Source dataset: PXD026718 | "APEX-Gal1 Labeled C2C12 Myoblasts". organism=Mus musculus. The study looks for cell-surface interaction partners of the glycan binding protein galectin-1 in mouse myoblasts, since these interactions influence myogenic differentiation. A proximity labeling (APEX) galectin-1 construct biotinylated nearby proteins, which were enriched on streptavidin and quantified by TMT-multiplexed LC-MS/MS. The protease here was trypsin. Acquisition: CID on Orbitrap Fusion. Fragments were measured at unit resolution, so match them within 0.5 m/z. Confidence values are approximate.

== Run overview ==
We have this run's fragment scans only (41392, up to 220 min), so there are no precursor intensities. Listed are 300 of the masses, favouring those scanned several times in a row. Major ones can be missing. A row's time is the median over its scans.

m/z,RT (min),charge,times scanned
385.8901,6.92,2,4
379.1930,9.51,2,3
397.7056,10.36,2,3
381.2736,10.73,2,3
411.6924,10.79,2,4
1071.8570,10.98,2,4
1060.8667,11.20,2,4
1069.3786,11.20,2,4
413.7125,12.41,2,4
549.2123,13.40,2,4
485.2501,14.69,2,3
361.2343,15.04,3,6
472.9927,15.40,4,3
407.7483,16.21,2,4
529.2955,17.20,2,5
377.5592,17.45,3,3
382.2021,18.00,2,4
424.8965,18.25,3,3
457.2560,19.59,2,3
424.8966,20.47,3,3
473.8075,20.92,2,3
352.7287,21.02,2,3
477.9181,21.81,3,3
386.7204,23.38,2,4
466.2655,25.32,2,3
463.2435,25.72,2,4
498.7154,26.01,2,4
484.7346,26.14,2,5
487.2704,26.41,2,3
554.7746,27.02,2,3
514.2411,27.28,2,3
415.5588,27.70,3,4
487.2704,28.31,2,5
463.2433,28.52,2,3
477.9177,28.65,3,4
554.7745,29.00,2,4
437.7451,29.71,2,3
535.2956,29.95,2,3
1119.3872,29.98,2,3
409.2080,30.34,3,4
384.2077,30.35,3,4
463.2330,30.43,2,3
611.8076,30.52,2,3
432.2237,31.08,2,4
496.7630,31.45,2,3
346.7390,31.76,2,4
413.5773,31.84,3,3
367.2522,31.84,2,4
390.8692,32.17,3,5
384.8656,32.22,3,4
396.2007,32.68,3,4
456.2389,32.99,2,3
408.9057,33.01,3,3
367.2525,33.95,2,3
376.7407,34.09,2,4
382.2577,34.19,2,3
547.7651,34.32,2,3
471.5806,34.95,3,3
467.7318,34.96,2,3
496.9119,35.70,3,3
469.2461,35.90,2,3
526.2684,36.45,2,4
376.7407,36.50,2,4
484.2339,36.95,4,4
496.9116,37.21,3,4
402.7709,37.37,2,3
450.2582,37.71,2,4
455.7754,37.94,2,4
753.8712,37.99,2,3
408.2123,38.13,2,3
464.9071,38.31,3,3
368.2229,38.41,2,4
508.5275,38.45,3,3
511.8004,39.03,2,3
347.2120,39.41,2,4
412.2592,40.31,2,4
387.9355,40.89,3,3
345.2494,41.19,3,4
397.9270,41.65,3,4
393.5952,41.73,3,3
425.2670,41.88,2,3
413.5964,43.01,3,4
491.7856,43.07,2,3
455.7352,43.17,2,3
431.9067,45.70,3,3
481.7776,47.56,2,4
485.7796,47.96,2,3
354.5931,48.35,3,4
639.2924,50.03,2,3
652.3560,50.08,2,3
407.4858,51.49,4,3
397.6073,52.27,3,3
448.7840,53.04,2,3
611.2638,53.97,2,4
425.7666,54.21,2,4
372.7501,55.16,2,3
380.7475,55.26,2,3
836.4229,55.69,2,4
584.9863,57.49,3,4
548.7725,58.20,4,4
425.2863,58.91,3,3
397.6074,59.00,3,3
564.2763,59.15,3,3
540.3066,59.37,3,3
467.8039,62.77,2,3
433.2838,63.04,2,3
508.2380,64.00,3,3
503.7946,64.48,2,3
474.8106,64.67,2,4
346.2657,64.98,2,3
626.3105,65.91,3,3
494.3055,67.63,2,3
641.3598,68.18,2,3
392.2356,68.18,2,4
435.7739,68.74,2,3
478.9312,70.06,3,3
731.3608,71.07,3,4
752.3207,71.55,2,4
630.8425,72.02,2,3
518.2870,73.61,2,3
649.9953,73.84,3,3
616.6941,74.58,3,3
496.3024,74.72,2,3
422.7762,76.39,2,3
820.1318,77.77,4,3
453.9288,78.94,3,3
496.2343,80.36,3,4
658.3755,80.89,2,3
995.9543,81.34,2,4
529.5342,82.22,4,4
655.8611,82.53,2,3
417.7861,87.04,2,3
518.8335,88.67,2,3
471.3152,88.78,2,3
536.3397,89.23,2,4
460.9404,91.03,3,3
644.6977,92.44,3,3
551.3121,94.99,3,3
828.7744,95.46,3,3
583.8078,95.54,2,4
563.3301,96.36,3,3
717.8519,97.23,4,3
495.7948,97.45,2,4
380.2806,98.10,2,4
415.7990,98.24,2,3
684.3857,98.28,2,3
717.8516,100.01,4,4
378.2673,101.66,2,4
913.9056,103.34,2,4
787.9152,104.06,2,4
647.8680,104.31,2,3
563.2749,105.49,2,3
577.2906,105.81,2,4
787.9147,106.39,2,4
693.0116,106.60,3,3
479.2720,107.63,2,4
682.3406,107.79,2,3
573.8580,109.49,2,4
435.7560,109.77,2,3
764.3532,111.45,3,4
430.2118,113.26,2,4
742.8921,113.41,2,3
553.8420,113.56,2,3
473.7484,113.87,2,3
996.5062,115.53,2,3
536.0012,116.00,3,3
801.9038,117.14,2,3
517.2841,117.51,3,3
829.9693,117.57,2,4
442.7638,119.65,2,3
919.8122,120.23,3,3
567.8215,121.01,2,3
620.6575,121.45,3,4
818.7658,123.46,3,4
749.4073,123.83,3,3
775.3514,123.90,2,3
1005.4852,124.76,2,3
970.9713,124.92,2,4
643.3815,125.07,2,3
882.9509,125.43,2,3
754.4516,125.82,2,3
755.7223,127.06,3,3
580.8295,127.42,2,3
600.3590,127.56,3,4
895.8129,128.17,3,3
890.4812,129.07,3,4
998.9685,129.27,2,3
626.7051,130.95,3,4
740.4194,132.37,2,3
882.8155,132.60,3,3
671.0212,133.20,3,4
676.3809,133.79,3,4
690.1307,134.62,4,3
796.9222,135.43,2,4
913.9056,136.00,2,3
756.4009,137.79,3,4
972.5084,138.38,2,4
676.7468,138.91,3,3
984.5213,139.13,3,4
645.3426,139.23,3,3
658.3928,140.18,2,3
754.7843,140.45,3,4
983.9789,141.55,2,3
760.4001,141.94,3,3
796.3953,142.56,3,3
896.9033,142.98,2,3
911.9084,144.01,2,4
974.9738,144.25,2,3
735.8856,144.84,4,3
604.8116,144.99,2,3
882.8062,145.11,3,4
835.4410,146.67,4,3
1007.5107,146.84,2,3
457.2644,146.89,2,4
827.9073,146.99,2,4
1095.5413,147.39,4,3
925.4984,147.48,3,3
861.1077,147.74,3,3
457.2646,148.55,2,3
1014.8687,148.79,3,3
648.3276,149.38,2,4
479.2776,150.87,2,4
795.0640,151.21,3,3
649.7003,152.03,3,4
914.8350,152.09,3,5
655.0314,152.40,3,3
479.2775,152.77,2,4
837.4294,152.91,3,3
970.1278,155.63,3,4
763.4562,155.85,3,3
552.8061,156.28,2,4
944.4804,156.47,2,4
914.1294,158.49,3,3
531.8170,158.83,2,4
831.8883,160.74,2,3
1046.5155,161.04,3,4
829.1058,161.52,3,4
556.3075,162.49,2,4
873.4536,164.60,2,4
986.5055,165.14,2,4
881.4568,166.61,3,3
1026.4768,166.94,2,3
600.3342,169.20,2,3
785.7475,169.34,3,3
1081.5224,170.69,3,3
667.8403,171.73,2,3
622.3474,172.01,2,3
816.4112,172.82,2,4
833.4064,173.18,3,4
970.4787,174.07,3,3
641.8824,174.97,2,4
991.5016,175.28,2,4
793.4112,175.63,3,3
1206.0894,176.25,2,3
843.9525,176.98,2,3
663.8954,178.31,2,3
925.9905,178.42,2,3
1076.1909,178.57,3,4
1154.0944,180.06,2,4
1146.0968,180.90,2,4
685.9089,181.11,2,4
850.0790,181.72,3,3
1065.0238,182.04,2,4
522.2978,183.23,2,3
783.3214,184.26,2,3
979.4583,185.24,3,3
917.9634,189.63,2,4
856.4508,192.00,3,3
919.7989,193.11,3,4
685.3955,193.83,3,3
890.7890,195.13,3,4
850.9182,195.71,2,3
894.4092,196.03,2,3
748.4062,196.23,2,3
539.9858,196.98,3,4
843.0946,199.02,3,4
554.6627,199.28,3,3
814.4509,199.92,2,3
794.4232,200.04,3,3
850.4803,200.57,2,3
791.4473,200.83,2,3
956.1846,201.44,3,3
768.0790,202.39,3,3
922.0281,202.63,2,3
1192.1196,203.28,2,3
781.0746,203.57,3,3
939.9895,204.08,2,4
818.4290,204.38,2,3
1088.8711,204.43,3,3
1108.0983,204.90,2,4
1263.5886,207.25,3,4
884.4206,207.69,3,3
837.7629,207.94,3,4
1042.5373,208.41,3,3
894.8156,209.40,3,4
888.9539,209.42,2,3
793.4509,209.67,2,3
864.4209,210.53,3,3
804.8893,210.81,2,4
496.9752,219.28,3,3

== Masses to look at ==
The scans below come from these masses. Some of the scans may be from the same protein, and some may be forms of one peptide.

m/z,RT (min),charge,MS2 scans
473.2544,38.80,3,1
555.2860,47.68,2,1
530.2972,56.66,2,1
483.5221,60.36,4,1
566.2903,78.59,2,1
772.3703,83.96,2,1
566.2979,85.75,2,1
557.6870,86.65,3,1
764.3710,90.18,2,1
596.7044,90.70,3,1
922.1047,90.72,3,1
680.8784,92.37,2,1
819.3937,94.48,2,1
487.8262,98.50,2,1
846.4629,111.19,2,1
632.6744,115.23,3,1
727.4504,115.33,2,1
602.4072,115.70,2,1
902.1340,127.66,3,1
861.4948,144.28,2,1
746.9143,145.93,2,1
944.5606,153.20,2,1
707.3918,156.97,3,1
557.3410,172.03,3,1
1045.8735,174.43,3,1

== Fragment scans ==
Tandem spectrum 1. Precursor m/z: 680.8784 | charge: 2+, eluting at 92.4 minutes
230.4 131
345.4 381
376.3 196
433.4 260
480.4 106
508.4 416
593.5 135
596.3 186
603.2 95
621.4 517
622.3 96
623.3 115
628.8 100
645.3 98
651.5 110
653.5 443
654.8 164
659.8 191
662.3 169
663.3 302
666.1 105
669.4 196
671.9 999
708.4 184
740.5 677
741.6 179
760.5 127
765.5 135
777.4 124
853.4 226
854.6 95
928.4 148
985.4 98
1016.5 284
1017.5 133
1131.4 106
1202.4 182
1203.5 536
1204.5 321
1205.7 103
Annotation: 376.3 -> y1 +K[TMT6plex] | 433.4 -> y2 +G | 596.3 -> y3 +Y | 653.5 -> y4 +G | 740.5 -> y5 +S | 853.4 -> y6 +I | 1016.5 -> y7 +Y | 345.4 -> b1 +[TMT6plex]-D | 508.4 -> b2 +Y | 621.4 -> b3 +I | 708.4 -> b4 +S | 765.5 -> b5 +G | 928.4 -> b6 +Y | 985.4 -> b7 +G | 603.2 -> b3-H2O | 480.4 -> a2 | 593.5 -> a3 | 671.9 -> precursor-H2O^2 | 622.3 -> b3 13C | 741.6 -> y5 13C | 854.6 -> y6 13C | 1017.5 -> y7 13C
Top candidate: [TMT6plex]-DYISGYGK[TMT6plex] (prob. 99%)
Protein: Ectonucleotide pyrophosphatase/phosphodiesterase family member 3 (Enpp3, Q6DYE8)

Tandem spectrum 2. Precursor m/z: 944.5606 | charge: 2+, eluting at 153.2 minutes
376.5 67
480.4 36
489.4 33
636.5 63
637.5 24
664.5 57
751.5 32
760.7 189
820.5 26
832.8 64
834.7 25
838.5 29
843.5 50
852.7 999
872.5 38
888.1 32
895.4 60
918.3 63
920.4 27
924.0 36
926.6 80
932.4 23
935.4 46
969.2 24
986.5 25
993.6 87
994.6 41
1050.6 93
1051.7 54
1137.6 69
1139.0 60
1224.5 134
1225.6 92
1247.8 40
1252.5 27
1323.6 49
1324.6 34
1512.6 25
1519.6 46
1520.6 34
Annotation: 489.4 -> y2 +IK[TMT6plex] | 993.6 -> y6 | 1050.6 -> y7 +G | 1137.6 -> y8 +S | 1224.5 -> y9 +S | 1323.6 -> y10 +V | 760.7 -> y12^2 +PV | 852.7 -> y14^2 +PS | 888.1 -> y15^2 +A | 664.5 -> b7 | 838.5 -> b9 +SS | 895.4 -> b10 +G | 1252.5 -> b13 +PFL | 1512.6 -> b15 +FI | 820.5 -> b9-H2O | 935.4 -> precursor-H2O^2 | 994.6 -> y6 13C | 1051.7 -> y7 13C | 1225.6 -> y9 13C | 1324.6 -> y10 13C
Top candidate: IAPSPVVSSGPFLFIK[TMT6plex] (prob. 99%)
Protein: Neuropilin-1 (Nrp1, P97333)

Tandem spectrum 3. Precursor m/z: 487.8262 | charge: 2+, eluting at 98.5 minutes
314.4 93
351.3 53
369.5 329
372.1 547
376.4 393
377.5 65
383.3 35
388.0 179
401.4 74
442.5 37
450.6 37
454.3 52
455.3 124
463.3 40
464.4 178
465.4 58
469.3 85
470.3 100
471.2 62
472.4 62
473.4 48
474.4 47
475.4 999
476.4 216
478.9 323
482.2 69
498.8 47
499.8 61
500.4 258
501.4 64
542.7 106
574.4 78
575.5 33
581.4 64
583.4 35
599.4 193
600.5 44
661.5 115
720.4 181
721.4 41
Annotation: 376.4 -> y1 +K[TMT6plex] | 475.4 -> y2 +V | 574.4 -> y3 +V | 661.5 -> y4 +S | 388.0 -> y5^2 +L | 314.4 -> b3 +SLL | 401.4 -> b4 +S | 500.4 -> b5 +V | 599.4 -> b6 +V | 383.3 -> b4-H2O | 581.4 -> b6-H2O | 472.4 -> a5 | 478.9 -> precursor-H2O^2 | 377.5 -> y1 13C | 476.4 -> y2 13C | 501.4 -> b5 13C | 575.5 -> y3 13C | 600.5 -> b6 13C
Top candidate: SLLSVVK[TMT6plex] (prob. 98%)
Protein: Interferon gamma receptor 1 (Ifngr1, P15261)

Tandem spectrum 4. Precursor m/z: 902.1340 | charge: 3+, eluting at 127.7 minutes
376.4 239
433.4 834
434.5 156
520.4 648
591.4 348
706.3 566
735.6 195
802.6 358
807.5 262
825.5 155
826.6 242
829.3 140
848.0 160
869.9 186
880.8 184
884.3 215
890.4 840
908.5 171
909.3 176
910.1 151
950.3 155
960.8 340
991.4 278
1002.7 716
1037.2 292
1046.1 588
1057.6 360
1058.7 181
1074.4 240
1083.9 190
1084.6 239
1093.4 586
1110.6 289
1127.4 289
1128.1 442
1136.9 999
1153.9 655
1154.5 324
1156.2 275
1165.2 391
Annotation: 376.4 -> y1 +K[TMT6plex] | 433.4 -> y2 +G | 520.4 -> y3 +S | 591.4 -> y4 +A | 706.3 -> y5 +D | 807.5 -> y6 +T | 908.5 -> y7 +T | 1057.6 -> b18^2 | 1093.4 -> b19^2 +A | 1165.2 -> b21^2 +SG | 1156.2 -> b21-H2O^2 | 1136.9 -> b20^2 or y9 | 434.5 -> y2 13C
Top candidate: TLDRETIATYQLYVETTDASGK[TMT6plex] (prob. 90%)
Protein: Cadherin-13 (Cdh13, Q9WTR5)

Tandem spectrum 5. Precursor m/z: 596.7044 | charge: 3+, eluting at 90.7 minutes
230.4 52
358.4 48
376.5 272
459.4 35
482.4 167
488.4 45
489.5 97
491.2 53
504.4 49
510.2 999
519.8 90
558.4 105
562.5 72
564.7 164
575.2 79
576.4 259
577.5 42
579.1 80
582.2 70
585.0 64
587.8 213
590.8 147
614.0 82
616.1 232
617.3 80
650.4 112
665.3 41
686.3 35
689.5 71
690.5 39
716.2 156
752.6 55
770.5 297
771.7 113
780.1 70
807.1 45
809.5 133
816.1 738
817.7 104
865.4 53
Annotation: 376.5 -> y1 +K[TMT6plex] | 562.5 -> y2 +W | 510.2 -> y4^2 +K[TMT6plex]V | 616.1 -> y6^2 +PD | 716.2 -> y8^2 +TV | 459.4 -> b2 +[TMT6plex]-QT | 558.4 -> b3 +V | 770.5 -> b5 +PD | 564.7 -> b6^2 +K[TMT6plex] | 614.0 -> b7^2 +V | 752.6 -> b5-H2O | 590.8 -> precursor-H2O^3
Top candidate: [TMT6plex]-QTVPDK[TMT6plex]VWK[TMT6plex] (prob. 99%)
Protein: Cadherin-13 (Cdh13, Q9WTR5)

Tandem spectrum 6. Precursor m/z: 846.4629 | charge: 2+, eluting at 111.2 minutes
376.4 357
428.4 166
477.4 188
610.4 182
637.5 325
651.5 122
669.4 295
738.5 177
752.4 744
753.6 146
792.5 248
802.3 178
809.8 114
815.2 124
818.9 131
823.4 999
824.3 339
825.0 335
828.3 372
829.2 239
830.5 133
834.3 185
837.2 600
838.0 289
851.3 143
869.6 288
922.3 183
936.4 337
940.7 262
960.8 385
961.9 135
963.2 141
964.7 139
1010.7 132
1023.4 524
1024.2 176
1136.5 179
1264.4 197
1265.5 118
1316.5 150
Annotation: 376.4 -> y1 +K[TMT6plex] | 477.4 -> y2 +T | 637.5 -> y3 +C[Carbamidomethyl] | 752.4 -> y4 +D | 823.4 -> y5 +A | 936.4 -> y6 +L | 1023.4 -> y7 +S | 1136.5 -> y8 +L | 1264.4 -> y9 +Q | 428.4 -> b4 | 669.4 -> b6 +QL | 869.6 -> b8 +SL | 940.7 -> b9 +A | 1316.5 -> b12 +DC[Carbamidomethyl]T | 651.5 -> b6-H2O | 738.5 -> b7-H2O | 837.2 -> precursor-H2O^2 | 753.6 -> y4 13C | 824.3 -> y5 13C | 1024.2 -> y7 13C | 1265.5 -> y9 13C
Top candidate: SQLVQLSLADC[Carbamidomethyl]TK[TMT6plex] (prob. 99%)
Protein: Semaphorin-4C (Sema4c, Q64151)

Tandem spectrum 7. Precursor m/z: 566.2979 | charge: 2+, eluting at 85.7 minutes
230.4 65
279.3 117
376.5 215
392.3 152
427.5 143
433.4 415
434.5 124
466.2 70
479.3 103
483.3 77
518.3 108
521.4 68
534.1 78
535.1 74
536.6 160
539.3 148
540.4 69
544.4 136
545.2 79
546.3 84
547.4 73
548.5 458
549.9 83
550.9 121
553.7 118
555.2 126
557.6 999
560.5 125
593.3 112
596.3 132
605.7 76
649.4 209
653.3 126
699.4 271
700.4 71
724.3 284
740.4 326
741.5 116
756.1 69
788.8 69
Against scan 1, the neutral mass is about 229.16 Da lighter. The peaks in common include scan 1's y1, y2, y3, y4 and y5. Shifted by that mass: that scan's b2 to 279.3, b3 to 392.3, b4 to 479.3, b6 to 699.4.
Annotation: 376.5 -> y1 +K[TMT6plex] | 433.4 -> y2 +G | 596.3 -> y3 +Y | 653.3 -> y4 +G | 740.4 -> y5 +S | 427.5 -> y6^2 +I | 279.3 -> b2 +DY | 392.3 -> b3 +I | 479.3 -> b4 +S | 699.4 -> b6 +GY | 518.3 -> b5-H2O | 557.6 -> precursor-H2O^2 | 434.5 -> y2 13C | 700.4 -> b6 13C | 741.5 -> y5 13C
Top candidate: DYISGYGK[TMT6plex] (prob. 99%)
Protein: Ectonucleotide pyrophosphatase/phosphodiesterase family member 3 (Enpp3, Q6DYE8)

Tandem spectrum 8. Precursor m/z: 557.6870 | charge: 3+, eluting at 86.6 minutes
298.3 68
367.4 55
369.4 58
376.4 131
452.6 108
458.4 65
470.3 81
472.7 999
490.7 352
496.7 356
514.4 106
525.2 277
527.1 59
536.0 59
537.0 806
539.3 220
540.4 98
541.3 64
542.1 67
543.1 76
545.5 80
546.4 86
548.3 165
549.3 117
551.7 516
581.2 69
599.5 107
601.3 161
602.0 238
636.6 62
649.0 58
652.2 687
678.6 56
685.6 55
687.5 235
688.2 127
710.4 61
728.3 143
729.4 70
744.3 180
Annotation: 376.4 -> y1 +K[TMT6plex] | 367.4 -> y2^2 +K[TMT6plex] | 472.7 -> y4^2 +PI | 537.0 -> y5^2 +E | 601.3 -> y6^2 +E | 652.2 -> y7^2 +T | 687.5 -> y8^2 +A | 744.3 -> y9^2 +L | 496.7 -> y9^3 | 298.3 -> b3 +LAL | 369.4 -> b4 +A | 470.3 -> b5 +T | 599.5 -> b6 +E | 728.3 -> b7 +E | 710.4 -> b7-H2O | 551.7 -> precursor-H2O^3 | 729.4 -> b7 13C
Top candidate: LALATEEPIK[TMT6plex]K[TMT6plex] (prob. 99%)
Protein: Ectonucleotide pyrophosphatase/phosphodiesterase family member 3 (Enpp3, Q6DYE8)

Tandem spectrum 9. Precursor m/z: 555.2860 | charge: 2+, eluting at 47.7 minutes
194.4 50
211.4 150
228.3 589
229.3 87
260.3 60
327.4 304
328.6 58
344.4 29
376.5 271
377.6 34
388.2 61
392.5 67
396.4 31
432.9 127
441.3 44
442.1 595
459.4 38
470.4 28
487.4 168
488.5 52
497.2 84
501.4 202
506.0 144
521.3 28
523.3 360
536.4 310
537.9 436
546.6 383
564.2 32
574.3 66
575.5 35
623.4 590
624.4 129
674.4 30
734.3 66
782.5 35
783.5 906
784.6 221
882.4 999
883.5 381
Annotation: 376.5 -> y1 +K[TMT6plex] | 536.4 -> y2 +C[Carbamidomethyl] | 623.4 -> y3 +S | 783.5 -> y4 +C[Carbamidomethyl] | 392.5 -> y4^2 | 882.4 -> y5 +V | 442.1 -> y5^2 | 506.0 -> y6^2 +Q | 228.3 -> b2 +VQ | 327.4 -> b3 +V | 487.4 -> b4 +C[Carbamidomethyl] | 574.3 -> b5 +S | 734.3 -> b6 +C[Carbamidomethyl] | 432.9 -> y5-H2O^2 | 211.4 -> b2-NH3 | 470.4 -> b4-NH3 | 459.4 -> a4 | 546.6 -> precursor-H2O^2 | 377.6 -> y1 13C | 488.5 -> b4 13C | 624.4 -> y3 13C | 784.6 -> y4 13C | 883.5 -> y5 13C
Top candidate: VQVC[Carbamidomethyl]SC[Carbamidomethyl]K[TMT6plex] (prob. 99%)
Protein: Cadherin-13 (Cdh13, Q9WTR5)

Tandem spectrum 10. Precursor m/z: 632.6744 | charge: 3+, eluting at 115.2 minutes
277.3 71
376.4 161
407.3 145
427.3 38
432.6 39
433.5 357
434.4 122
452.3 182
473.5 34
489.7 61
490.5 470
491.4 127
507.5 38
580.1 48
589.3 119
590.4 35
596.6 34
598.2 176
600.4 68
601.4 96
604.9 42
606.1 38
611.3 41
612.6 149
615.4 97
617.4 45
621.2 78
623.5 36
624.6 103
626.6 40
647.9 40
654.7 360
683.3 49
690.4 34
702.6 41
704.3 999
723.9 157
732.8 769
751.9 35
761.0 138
Annotation: 376.4 -> y1 +K[TMT6plex] | 433.5 -> y2 +G | 490.5 -> y3 +G | 589.3 -> y4 +V | 702.6 -> y5 +I | 407.3 -> b4 | 427.3 -> b8^2 | 598.2 -> b11^2 +ELV | 654.7 -> b12^2 +I | 704.3 -> b13^2 +V | 732.8 -> b14^2 +G | 761.0 -> b15^2 +G | 434.4 -> y2 13C | 491.4 -> y3 13C | 590.4 -> y4 13C
Top candidate: TPHAEDMAELVIVGGK[TMT6plex] (prob. 99%)
Protein: Cadherin-13 (Cdh13, Q9WTR5)

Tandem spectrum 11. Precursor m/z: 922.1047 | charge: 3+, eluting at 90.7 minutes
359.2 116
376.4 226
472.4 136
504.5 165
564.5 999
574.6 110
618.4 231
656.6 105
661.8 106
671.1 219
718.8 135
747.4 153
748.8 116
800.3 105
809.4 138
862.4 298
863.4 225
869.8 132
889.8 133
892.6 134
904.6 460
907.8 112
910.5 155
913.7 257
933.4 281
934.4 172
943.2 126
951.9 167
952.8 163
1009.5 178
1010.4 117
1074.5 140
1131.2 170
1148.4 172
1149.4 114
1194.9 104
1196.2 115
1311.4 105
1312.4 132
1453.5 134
Annotation: 376.4 -> y1 +K[TMT6plex] | 504.5 -> y2 +Q | 618.4 -> y3 +N | 747.4 -> y4 +E | 862.4 -> y5 +D | 933.4 -> y6 +A | 1148.4 -> y8 +SQ | 1311.4 -> y9 +Y | 656.6 -> y9^2 | 671.1 -> b13^2 | 1453.5 -> b14 +I | 951.9 -> b18^2 | 1009.5 -> b19^2 +D | 1131.2 -> b21^2 +EN | 1194.9 -> b22^2 +Q | 359.2 -> y1-NH3 | 661.8 -> b13-H2O^2 | 943.2 -> b18-H2O^2 | 934.4 -> y6 13C | 1149.4 -> y8 13C
Top candidate: TGPIQDHTGDGNFIYSQADENQK[TMT6plex] (prob. 90%)
Protein: Neuropilin-1 (Nrp1, P97333)

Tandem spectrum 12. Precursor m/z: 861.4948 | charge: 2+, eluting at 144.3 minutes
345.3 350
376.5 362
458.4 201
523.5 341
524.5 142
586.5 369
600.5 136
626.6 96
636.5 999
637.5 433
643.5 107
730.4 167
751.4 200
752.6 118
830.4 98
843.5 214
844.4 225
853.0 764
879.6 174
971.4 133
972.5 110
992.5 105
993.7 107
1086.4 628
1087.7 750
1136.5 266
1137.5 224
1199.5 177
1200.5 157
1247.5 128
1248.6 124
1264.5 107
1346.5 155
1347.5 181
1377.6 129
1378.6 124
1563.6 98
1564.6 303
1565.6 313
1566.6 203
Annotation: 376.5 -> y1 +K[TMT6plex] | 523.5 -> y2 +F | 636.5 -> y3 +I | 751.4 -> y4 +D | 879.6 -> y5 +Q | 992.5 -> y6 +L | 1136.5 -> y8 +GS | 1264.5 -> y9 +Q | 1377.6 -> y10 +I | 345.3 -> b1 +[TMT6plex]-D | 458.4 -> b2 +I | 586.5 -> b3 +Q | 643.5 -> b4 +G | 730.4 -> b5 +S | 843.5 -> b6 +L | 971.4 -> b7 +Q | 1086.4 -> b8 +D | 1199.5 -> b9 +I | 1346.5 -> b10 +F | 524.5 -> y2 13C | 637.5 -> y3 13C | 752.6 -> y4 13C | 1137.5 -> y8 13C | 1200.5 -> b9 13C | 1378.6 -> y10 13C
Top candidate: [TMT6plex]-DIQGSLQDIFK[TMT6plex] (prob. 99%)
Protein: Cadherin-13 (Cdh13, Q9WTR5)

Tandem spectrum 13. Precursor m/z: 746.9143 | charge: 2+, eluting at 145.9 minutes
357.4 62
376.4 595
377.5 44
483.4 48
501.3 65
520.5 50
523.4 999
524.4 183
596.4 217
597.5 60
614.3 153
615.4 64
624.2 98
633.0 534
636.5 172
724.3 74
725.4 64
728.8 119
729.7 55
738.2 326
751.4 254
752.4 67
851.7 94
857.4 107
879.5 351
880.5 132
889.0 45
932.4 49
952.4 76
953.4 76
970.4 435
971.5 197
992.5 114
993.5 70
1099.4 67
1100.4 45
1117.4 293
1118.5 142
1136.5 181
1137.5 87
Compared with scan 12, the neutral mass is about 229.16 Da lighter. Shared peaks include that scan's y1, y2, y3, y4, y5, y6 and y8. Shifted by that mass: that scan's b3 to 357.4, b5 to 501.3, b6 to 614.3, b8 to 857.4, b9 to 970.4.
Annotation: 376.4 -> y1 +K[TMT6plex] | 523.4 -> y2 +F | 636.5 -> y3 +I | 751.4 -> y4 +D | 879.5 -> y5 +Q | 992.5 -> y6 +L | 1136.5 -> y8 +GS | 633.0 -> y9^2 +Q | 357.4 -> b3 +DIQ | 501.3 -> b5 +GS | 614.3 -> b6 +L | 857.4 -> b8 +QD | 970.4 -> b9 +I | 1117.4 -> b10 +F | 483.4 -> b5-H2O | 596.4 -> b6-H2O | 724.3 -> b7-H2O | 952.4 -> b9-H2O | 953.4 -> b9-NH3 | 1099.4 -> b10-H2O | 738.2 -> precursor-H2O^2 | 377.5 -> y1 13C | 524.4 -> y2 13C | 597.5 -> b6-H2O 13C | 615.4 -> b6 13C | 752.4 -> y4 13C | 880.5 -> y5 13C | 971.5 -> b9 13C | 993.5 -> y6 13C | 1118.5 -> b10 13C | 1137.5 -> y8 13C
Top candidate: DIQGSLQDIFK[TMT6plex] (prob. 99%)
Protein: Cadherin-13 (Cdh13, Q9WTR5)

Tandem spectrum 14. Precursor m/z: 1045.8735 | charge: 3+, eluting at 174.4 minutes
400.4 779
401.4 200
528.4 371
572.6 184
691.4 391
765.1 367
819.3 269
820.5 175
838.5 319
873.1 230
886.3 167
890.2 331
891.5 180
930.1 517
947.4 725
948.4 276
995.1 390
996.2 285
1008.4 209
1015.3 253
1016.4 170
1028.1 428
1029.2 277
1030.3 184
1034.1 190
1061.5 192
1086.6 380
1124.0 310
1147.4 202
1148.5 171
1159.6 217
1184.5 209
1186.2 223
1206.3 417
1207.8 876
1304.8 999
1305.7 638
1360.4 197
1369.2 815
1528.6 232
Annotation: 400.4 -> y3 +PQR | 528.4 -> y4 +Q | 691.4 -> y5 +Y | 819.3 -> y6 +Q | 890.2 -> y7 +A | 947.4 -> y8 +G | 1147.4 -> y10 +SL | 1061.5 -> y19^2 | 886.3 -> b5 | 1015.3 -> b6 +E | 1528.6 -> b11 | 838.5 -> b12^2 +F | 995.1 -> b15^2 +SLL | 1124.0 -> b18^2 +SLG | 1159.6 -> b19^2 +A | 1304.8 -> b21^2 +QY | 873.1 -> b13-H2O^2 | 401.4 -> y3 13C | 948.4 -> y8 13C | 1016.4 -> b6 13C | 1148.5 -> y10 13C
Top candidate: [TMT6plex]-QTIQWENN[Deamidated]GQVFSLLSLGAQYQPQR (prob. 70%); else [TMT6plex]-QTIQWEN[Deamidated]NGQVFSLLSLGAQYQPQR (prob. 10%)
Protein: Protein-lysine 6-oxidase (Lox, P28301), if the peptide is right

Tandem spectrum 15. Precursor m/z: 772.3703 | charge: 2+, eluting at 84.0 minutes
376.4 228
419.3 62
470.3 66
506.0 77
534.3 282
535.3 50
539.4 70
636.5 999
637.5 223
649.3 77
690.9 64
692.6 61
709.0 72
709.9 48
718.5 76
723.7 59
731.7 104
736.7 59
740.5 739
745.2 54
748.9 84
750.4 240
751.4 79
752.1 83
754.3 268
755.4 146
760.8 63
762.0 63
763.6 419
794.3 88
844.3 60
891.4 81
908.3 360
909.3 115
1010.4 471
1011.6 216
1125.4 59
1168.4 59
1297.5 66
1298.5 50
Annotation: 376.4 -> y1 +K[TMT6plex] | 539.4 -> y2 +Y | 636.5 -> y3 +P | 750.4 -> y4 +N | 1010.4 -> y6 +PY | 1125.4 -> y7 +D | 1297.5 -> y9 +GD | 649.3 -> y9^2 | 419.3 -> b4 | 534.3 -> b5 +D | 794.3 -> b7 +PY | 908.3 -> b8 +N | 1168.4 -> b10 +PY | 891.4 -> b8-NH3 | 763.6 -> precursor-H2O^2 | 535.3 -> b5 13C | 637.5 -> y3 13C | 751.4 -> y4 13C | 909.3 -> b8 13C | 1011.6 -> y6 13C | 1298.5 -> y9 13C
Top candidate: M[Oxidation]VGDDPYNPYK[TMT6plex] (prob. 99%)
Protein: Protein-lysine 6-oxidase (Lox, P28301)

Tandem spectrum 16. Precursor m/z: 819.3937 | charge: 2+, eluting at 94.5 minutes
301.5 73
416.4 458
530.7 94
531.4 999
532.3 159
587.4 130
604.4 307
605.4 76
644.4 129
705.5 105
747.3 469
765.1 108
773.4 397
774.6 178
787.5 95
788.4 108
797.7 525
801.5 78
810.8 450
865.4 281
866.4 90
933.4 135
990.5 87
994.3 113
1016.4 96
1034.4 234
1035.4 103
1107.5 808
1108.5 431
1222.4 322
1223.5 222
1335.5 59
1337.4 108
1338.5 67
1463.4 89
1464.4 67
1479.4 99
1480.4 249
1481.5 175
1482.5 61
Annotation: 604.4 -> y5 | 705.5 -> y6 +T | 865.4 -> y7 +C[Carbamidomethyl] | 994.3 -> y8 +E | 1107.5 -> y9 +L | 1222.4 -> y10 +D | 1337.4 -> y11 +D | 301.5 -> b1 +[TMT6plex]-A | 416.4 -> b2 +D | 531.4 -> b3 +D | 644.4 -> b4 +L | 773.4 -> b5 +E | 933.4 -> b6 +C[Carbamidomethyl] | 1034.4 -> b7 +T | 1335.5 -> b10 +PGF | 1463.4 -> b11 +Q | 587.4 -> y5-NH3 | 1016.4 -> b7-H2O | 810.8 -> precursor-H2O^2 | 532.3 -> b3 13C | 605.4 -> y5 13C | 774.6 -> b5 13C | 866.4 -> y7 13C | 1035.4 -> b7 13C | 1108.5 -> y9 13C | 1223.5 -> y10 13C | 1338.5 -> y11 13C | 1464.4 -> b11 13C
Top candidate: [TMT6plex]-ADDLEC[Carbamidomethyl]TPGFQR (prob. 99%)
Protein: Cadherin-13 (Cdh13, Q9WTR5)

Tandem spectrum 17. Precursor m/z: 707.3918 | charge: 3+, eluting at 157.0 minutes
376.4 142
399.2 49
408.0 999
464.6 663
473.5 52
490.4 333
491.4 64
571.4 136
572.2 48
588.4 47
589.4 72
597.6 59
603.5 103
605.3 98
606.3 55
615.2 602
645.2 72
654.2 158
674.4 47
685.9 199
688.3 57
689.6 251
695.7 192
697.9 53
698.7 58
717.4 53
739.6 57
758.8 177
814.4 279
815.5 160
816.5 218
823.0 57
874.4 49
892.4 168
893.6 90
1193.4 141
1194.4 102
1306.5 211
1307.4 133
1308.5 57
Annotation: 376.4 -> y1 +K[TMT6plex] | 603.5 -> y3 +IN | 717.4 -> y4 +N | 814.4 -> y5 +P | 408.0 -> y5^2 | 464.6 -> y6^2 +L | 571.4 -> y8^2 +TL | 615.2 -> y9^2 +S | 758.8 -> y11^2 +TW | 605.3 -> b5 | 892.4 -> b7 +TW | 1193.4 -> b10 +STL | 597.6 -> b10^2 | 1306.5 -> b11 +L | 654.2 -> b11^2 | 688.3 -> b6-H2O | 874.4 -> b7-H2O | 490.4 -> y2 or b8^2 | 815.5 -> y5 13C | 1194.4 -> b10 13C | 1307.4 -> b11 13C
Top candidate: AEYLQTWSTLLPNINK[TMT6plex] (prob. 99%)
Protein: Ectonucleotide pyrophosphatase/phosphodiesterase family member 3 (Enpp3, Q6DYE8)

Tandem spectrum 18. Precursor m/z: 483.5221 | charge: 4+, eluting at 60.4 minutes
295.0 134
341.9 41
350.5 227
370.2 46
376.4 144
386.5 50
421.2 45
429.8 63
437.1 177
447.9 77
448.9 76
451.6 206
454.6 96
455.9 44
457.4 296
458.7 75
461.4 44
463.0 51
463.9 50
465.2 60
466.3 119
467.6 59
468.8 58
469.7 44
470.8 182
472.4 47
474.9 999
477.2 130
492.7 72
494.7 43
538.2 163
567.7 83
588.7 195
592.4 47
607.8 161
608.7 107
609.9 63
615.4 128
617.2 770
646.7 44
Annotation: 437.1 -> y7^2 | 538.2 -> y9^2 +SD | 588.7 -> y10^2 +T | 617.2 -> y11^2 +G | 457.4 -> b2 +VK[TMT6plex] | 350.5 -> b4^2 +NQ
Top candidate: VK[TMT6plex]NQGTSDFLPSRPR (prob. 95%)
Protein: Protein-lysine 6-oxidase (Lox, P28301)

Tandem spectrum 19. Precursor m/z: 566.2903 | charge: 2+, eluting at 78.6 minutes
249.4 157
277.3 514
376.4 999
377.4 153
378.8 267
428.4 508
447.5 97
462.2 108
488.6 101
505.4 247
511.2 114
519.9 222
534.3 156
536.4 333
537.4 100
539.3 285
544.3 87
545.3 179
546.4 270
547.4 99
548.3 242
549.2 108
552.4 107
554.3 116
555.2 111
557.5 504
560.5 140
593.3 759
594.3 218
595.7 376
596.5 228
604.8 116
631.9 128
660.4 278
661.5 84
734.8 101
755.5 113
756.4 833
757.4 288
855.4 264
Annotation: 536.4 -> y2 +C[Carbamidomethyl]K[TMT6plex] | 593.3 -> y3 +G | 378.8 -> y4^2 +Y | 855.4 -> y5 +V | 428.4 -> y5^2 | 277.3 -> b2 +FE | 539.3 -> b4 +VY | 249.4 -> a2 | 376.4 -> y1 or b3 | 756.4 -> y4 or b6 | 557.5 -> precursor-H2O^2 | 537.4 -> y2 13C | 594.3 -> y3 13C
Top candidate: FEVYGC[Carbamidomethyl]K[TMT6plex] (prob. 98%)
Protein: Neuropilin-1 (Nrp1, P97333)

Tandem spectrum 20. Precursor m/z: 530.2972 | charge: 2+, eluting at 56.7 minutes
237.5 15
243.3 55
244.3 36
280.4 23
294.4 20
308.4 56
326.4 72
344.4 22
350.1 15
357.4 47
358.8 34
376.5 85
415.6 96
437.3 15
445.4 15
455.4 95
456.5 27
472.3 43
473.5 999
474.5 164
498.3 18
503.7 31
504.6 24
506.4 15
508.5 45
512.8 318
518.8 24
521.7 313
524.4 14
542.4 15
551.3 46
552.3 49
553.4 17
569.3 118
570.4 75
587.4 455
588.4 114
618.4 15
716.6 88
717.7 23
Annotation: 376.5 -> y1 +K[TMT6plex] | 473.5 -> y2 +P | 716.6 -> y4 +EN | 358.8 -> y4^2 | 415.6 -> y5^2 +L | 344.4 -> b3 +ETL | 587.4 -> b5 +EN | 326.4 -> b3-H2O | 569.3 -> b5-H2O | 455.4 -> y2-H2O or b4-H2O | 521.7 -> precursor-H2O^2 | 474.5 -> y2 13C | 588.4 -> b5 13C | 717.7 -> y4 13C
Top candidate: ETLENPK[TMT6plex] (prob. 95%)
Protein: Cadherin-13 (Cdh13, Q9WTR5)

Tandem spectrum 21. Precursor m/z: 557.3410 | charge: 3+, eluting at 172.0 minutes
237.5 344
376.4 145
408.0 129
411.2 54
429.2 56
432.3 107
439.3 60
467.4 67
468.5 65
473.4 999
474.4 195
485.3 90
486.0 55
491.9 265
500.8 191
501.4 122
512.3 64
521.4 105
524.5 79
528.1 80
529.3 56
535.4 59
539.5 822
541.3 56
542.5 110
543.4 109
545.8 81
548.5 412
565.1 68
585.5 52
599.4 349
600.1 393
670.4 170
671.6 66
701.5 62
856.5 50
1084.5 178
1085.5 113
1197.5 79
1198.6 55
Annotation: 376.4 -> y1 +K[TMT6plex] | 473.4 -> y2 +P | 237.5 -> y2^2 | 701.5 -> y4 +DL | 408.0 -> y5^2 +L | 500.8 -> y6^2 +W | 565.1 -> y7^2 +Q | 429.2 -> b4 | 542.5 -> b5 +L | 670.4 -> b6 +Q | 856.5 -> b7 +W | 485.3 -> b8^2 +L | 1084.5 -> b9 +D | 599.4 -> b10^2 +L | 491.9 -> y6-H2O^2 | 411.2 -> b4-H2O | 474.4 -> y2 13C | 671.6 -> b6 13C | 1085.5 -> b9 13C
Top candidate: ITTLLQWLDLPK[TMT6plex] (prob. 99%)
Protein: Ectonucleotide pyrophosphatase/phosphodiesterase family member 3 (Enpp3, Q6DYE8)

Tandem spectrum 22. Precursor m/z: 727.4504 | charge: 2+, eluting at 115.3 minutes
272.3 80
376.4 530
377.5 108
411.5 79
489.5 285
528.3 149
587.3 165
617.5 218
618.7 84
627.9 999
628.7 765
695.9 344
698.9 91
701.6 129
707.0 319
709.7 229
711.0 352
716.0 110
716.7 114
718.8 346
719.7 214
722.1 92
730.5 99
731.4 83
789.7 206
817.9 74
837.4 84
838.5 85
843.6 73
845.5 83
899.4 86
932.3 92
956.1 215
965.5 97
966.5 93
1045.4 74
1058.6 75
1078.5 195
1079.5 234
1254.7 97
Annotation: 376.4 -> y1 +K[TMT6plex] | 489.5 -> y2 +L | 617.5 -> y3 +Q | 730.5 -> y4 +L | 843.6 -> y5 +I | 1058.6 -> y7 +SQ | 1254.7 -> y9 +PV | 627.9 -> y9^2 | 837.4 -> b8 | 965.5 -> b9 +Q | 1078.5 -> b10 +L | 718.8 -> precursor-H2O^2 | 377.5 -> y1 13C | 618.7 -> y3 13C
Top candidate: AQPVSQILQLK[TMT6plex] (prob. 99%)
Protein: Ectonucleotide pyrophosphatase/phosphodiesterase family member 3 (Enpp3, Q6DYE8)

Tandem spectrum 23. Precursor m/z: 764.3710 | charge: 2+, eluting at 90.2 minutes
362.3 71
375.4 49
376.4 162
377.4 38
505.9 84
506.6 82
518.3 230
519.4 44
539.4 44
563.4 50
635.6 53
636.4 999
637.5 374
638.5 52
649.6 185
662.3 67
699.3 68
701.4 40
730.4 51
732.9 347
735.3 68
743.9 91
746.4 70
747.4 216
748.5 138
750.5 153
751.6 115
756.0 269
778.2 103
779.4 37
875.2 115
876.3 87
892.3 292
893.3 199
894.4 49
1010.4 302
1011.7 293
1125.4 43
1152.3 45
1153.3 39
Compared with scan 15, this peptide measures about 16.00 Da lighter. The peaks in common include scan 15's y1, y2, y3, y4, y6 and y9^2. Shifted by that mass: that scan's b5 to 518.3, b8 to 892.3.
Annotation: 376.4 -> y1 +K[TMT6plex] | 539.4 -> y2 +Y | 636.4 -> y3 +P | 750.5 -> y4 +N | 1010.4 -> y6 +PY | 505.9 -> y6^2 | 563.4 -> y7^2 +D | 649.6 -> y9^2 +GD | 518.3 -> b5 | 892.3 -> b8 +PYN | 375.4 -> a4 | 377.4 -> y1 13C | 519.4 -> b5 13C | 637.5 -> y3 13C | 893.3 -> b8 13C
Top candidate: MVGDDPYNPYK[TMT6plex] (prob. 99%)
Protein: Protein-lysine 6-oxidase (Lox, P28301)

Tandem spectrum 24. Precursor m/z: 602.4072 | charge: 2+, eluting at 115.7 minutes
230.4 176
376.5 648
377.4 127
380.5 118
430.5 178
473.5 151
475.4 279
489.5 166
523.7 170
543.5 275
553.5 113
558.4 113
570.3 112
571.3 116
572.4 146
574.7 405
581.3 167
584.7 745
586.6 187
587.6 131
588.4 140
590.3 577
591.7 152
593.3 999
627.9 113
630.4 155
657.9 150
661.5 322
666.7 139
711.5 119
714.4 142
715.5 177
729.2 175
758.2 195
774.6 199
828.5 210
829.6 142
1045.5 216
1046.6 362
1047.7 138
Annotation: 376.5 -> y1 +K[TMT6plex] | 489.5 -> y2 +L | 590.3 -> y3 +T | 661.5 -> y4 +A | 774.6 -> y5 +L | 430.5 -> b2 +[TMT6plex]-VT | 543.5 -> b3 +L | 715.5 -> b5 +AT | 828.5 -> b6 +L | 572.4 -> y3-H2O | 593.3 -> precursor-H2O^2 | 377.4 -> y1 13C | 829.6 -> b6 13C
Top candidate: [TMT6plex]-VTLATLK[TMT6plex] (prob. 35%); else [TMT6plex]-SLLSVVK[TMT6plex] (prob. 30%)
Protein: Nucleophosmin (Npm1, Q61937), if the peptide is right

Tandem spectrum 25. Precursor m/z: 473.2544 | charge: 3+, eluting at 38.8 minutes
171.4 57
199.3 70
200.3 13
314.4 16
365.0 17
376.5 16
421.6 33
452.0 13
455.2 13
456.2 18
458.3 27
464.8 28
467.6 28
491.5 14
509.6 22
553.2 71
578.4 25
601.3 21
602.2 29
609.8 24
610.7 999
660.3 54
Annotation: 509.6 -> y7^2 | 553.2 -> y8^2 +S | 610.7 -> y9^2 +D | 660.3 -> y10^2 +V | 199.3 -> b2 +VV | 171.4 -> a2 | 467.6 -> precursor-H2O^3
Top candidate: VVDSDRPEGSK[TMT6plex] (prob. 99%)
Protein: Cadherin-13 (Cdh13, Q9WTR5)

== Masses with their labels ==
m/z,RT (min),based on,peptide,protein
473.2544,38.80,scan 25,VVDSDRPEGSK[TMT6plex],Cdh13
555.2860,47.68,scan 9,VQVC[Carbamidomethyl]SC[Carbamidomethyl]K[TMT6plex],Cdh13
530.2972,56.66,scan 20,ETLENPK[TMT6plex],Cdh13
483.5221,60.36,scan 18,VK[TMT6plex]NQGTSDFLPSRPR,Lox
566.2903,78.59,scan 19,FEVYGC[Carbamidomethyl]K[TMT6plex],Nrp1
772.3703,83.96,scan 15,M[Oxidation]VGDDPYNPYK[TMT6plex],Lox
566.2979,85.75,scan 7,DYISGYGK[TMT6plex],Enpp3
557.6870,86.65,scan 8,LALATEEPIK[TMT6plex]K[TMT6plex],Enpp3
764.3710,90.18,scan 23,MVGDDPYNPYK[TMT6plex],Lox
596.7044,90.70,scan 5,[TMT6plex]-QTVPDK[TMT6plex]VWK[TMT6plex],Cdh13
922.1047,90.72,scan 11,TGPIQDHTGDGNFIYSQADENQK[TMT6plex],Nrp1
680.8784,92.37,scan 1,[TMT6plex]-DYISGYGK[TMT6plex],Enpp3
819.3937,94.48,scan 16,[TMT6plex]-ADDLEC[Carbamidomethyl]TPGFQR,Cdh13
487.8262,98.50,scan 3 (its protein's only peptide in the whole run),SLLSVVK[TMT6plex],Ifngr1 (rests on one peptide)
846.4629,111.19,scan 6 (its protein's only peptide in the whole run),SQLVQLSLADC[Carbamidomethyl]TK[TMT6plex],Sema4c (rests on one peptide)
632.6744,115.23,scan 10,TPHAEDMAELVIVGGK[TMT6plex],Cdh13
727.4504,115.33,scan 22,AQPVSQILQLK[TMT6plex],Enpp3
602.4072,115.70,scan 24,[TMT6plex]-VTLATLK[TMT6plex] (only a guess),"Npm1, if the peptide is right"
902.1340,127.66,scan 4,TLDRETIATYQLYVETTDASGK[TMT6plex],Cdh13
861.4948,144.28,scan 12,[TMT6plex]-DIQGSLQDIFK[TMT6plex],Cdh13
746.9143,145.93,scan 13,DIQGSLQDIFK[TMT6plex],Cdh13
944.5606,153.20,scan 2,IAPSPVVSSGPFLFIK[TMT6plex],Nrp1
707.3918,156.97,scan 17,AEYLQTWSTLLPNINK[TMT6plex],Enpp3
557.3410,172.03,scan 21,ITTLLQWLDLPK[TMT6plex],Enpp3
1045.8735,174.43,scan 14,[TMT6plex]-QTIQWENN[Deamidated]GQVFSLLSLGAQYQPQR (uncertain),"Lox, if the peptide is right"

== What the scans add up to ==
- Scans 1, 7, 8, 17, 21 and 22: 5 peptides of Ectonucleotide pyrophosphatase/phosphodiesterase family member 3 (Enpp3, Q6DYE8). These scans cover residues 5-15, 171-186, 299-310, 629-636 and 854-864 of its 874 residues.
- Scans 2, 11 and 19: 3 peptides of Neuropilin-1 (Nrp1, P97333). These scans cover residues 107-122, 419-425 and 680-702 of its 923 residues.
- Scans 4, 5, 9, 10, 12, 13, 16, 20 and 25: 8 peptides of Cadherin-13 (Cdh13, Q9WTR5). These scans cover residues 22-33, 100-126, 162-172, 202-223, 320-326, 625-633 and 677-683 of its 714 residues.
- Scans 15, 18 and 23: 2 peptides of Protein-lysine 6-oxidase (Lox, P28301). These scans cover residues 160-170 and 263-277 of its 411 residues. Scan 14 may belong here too.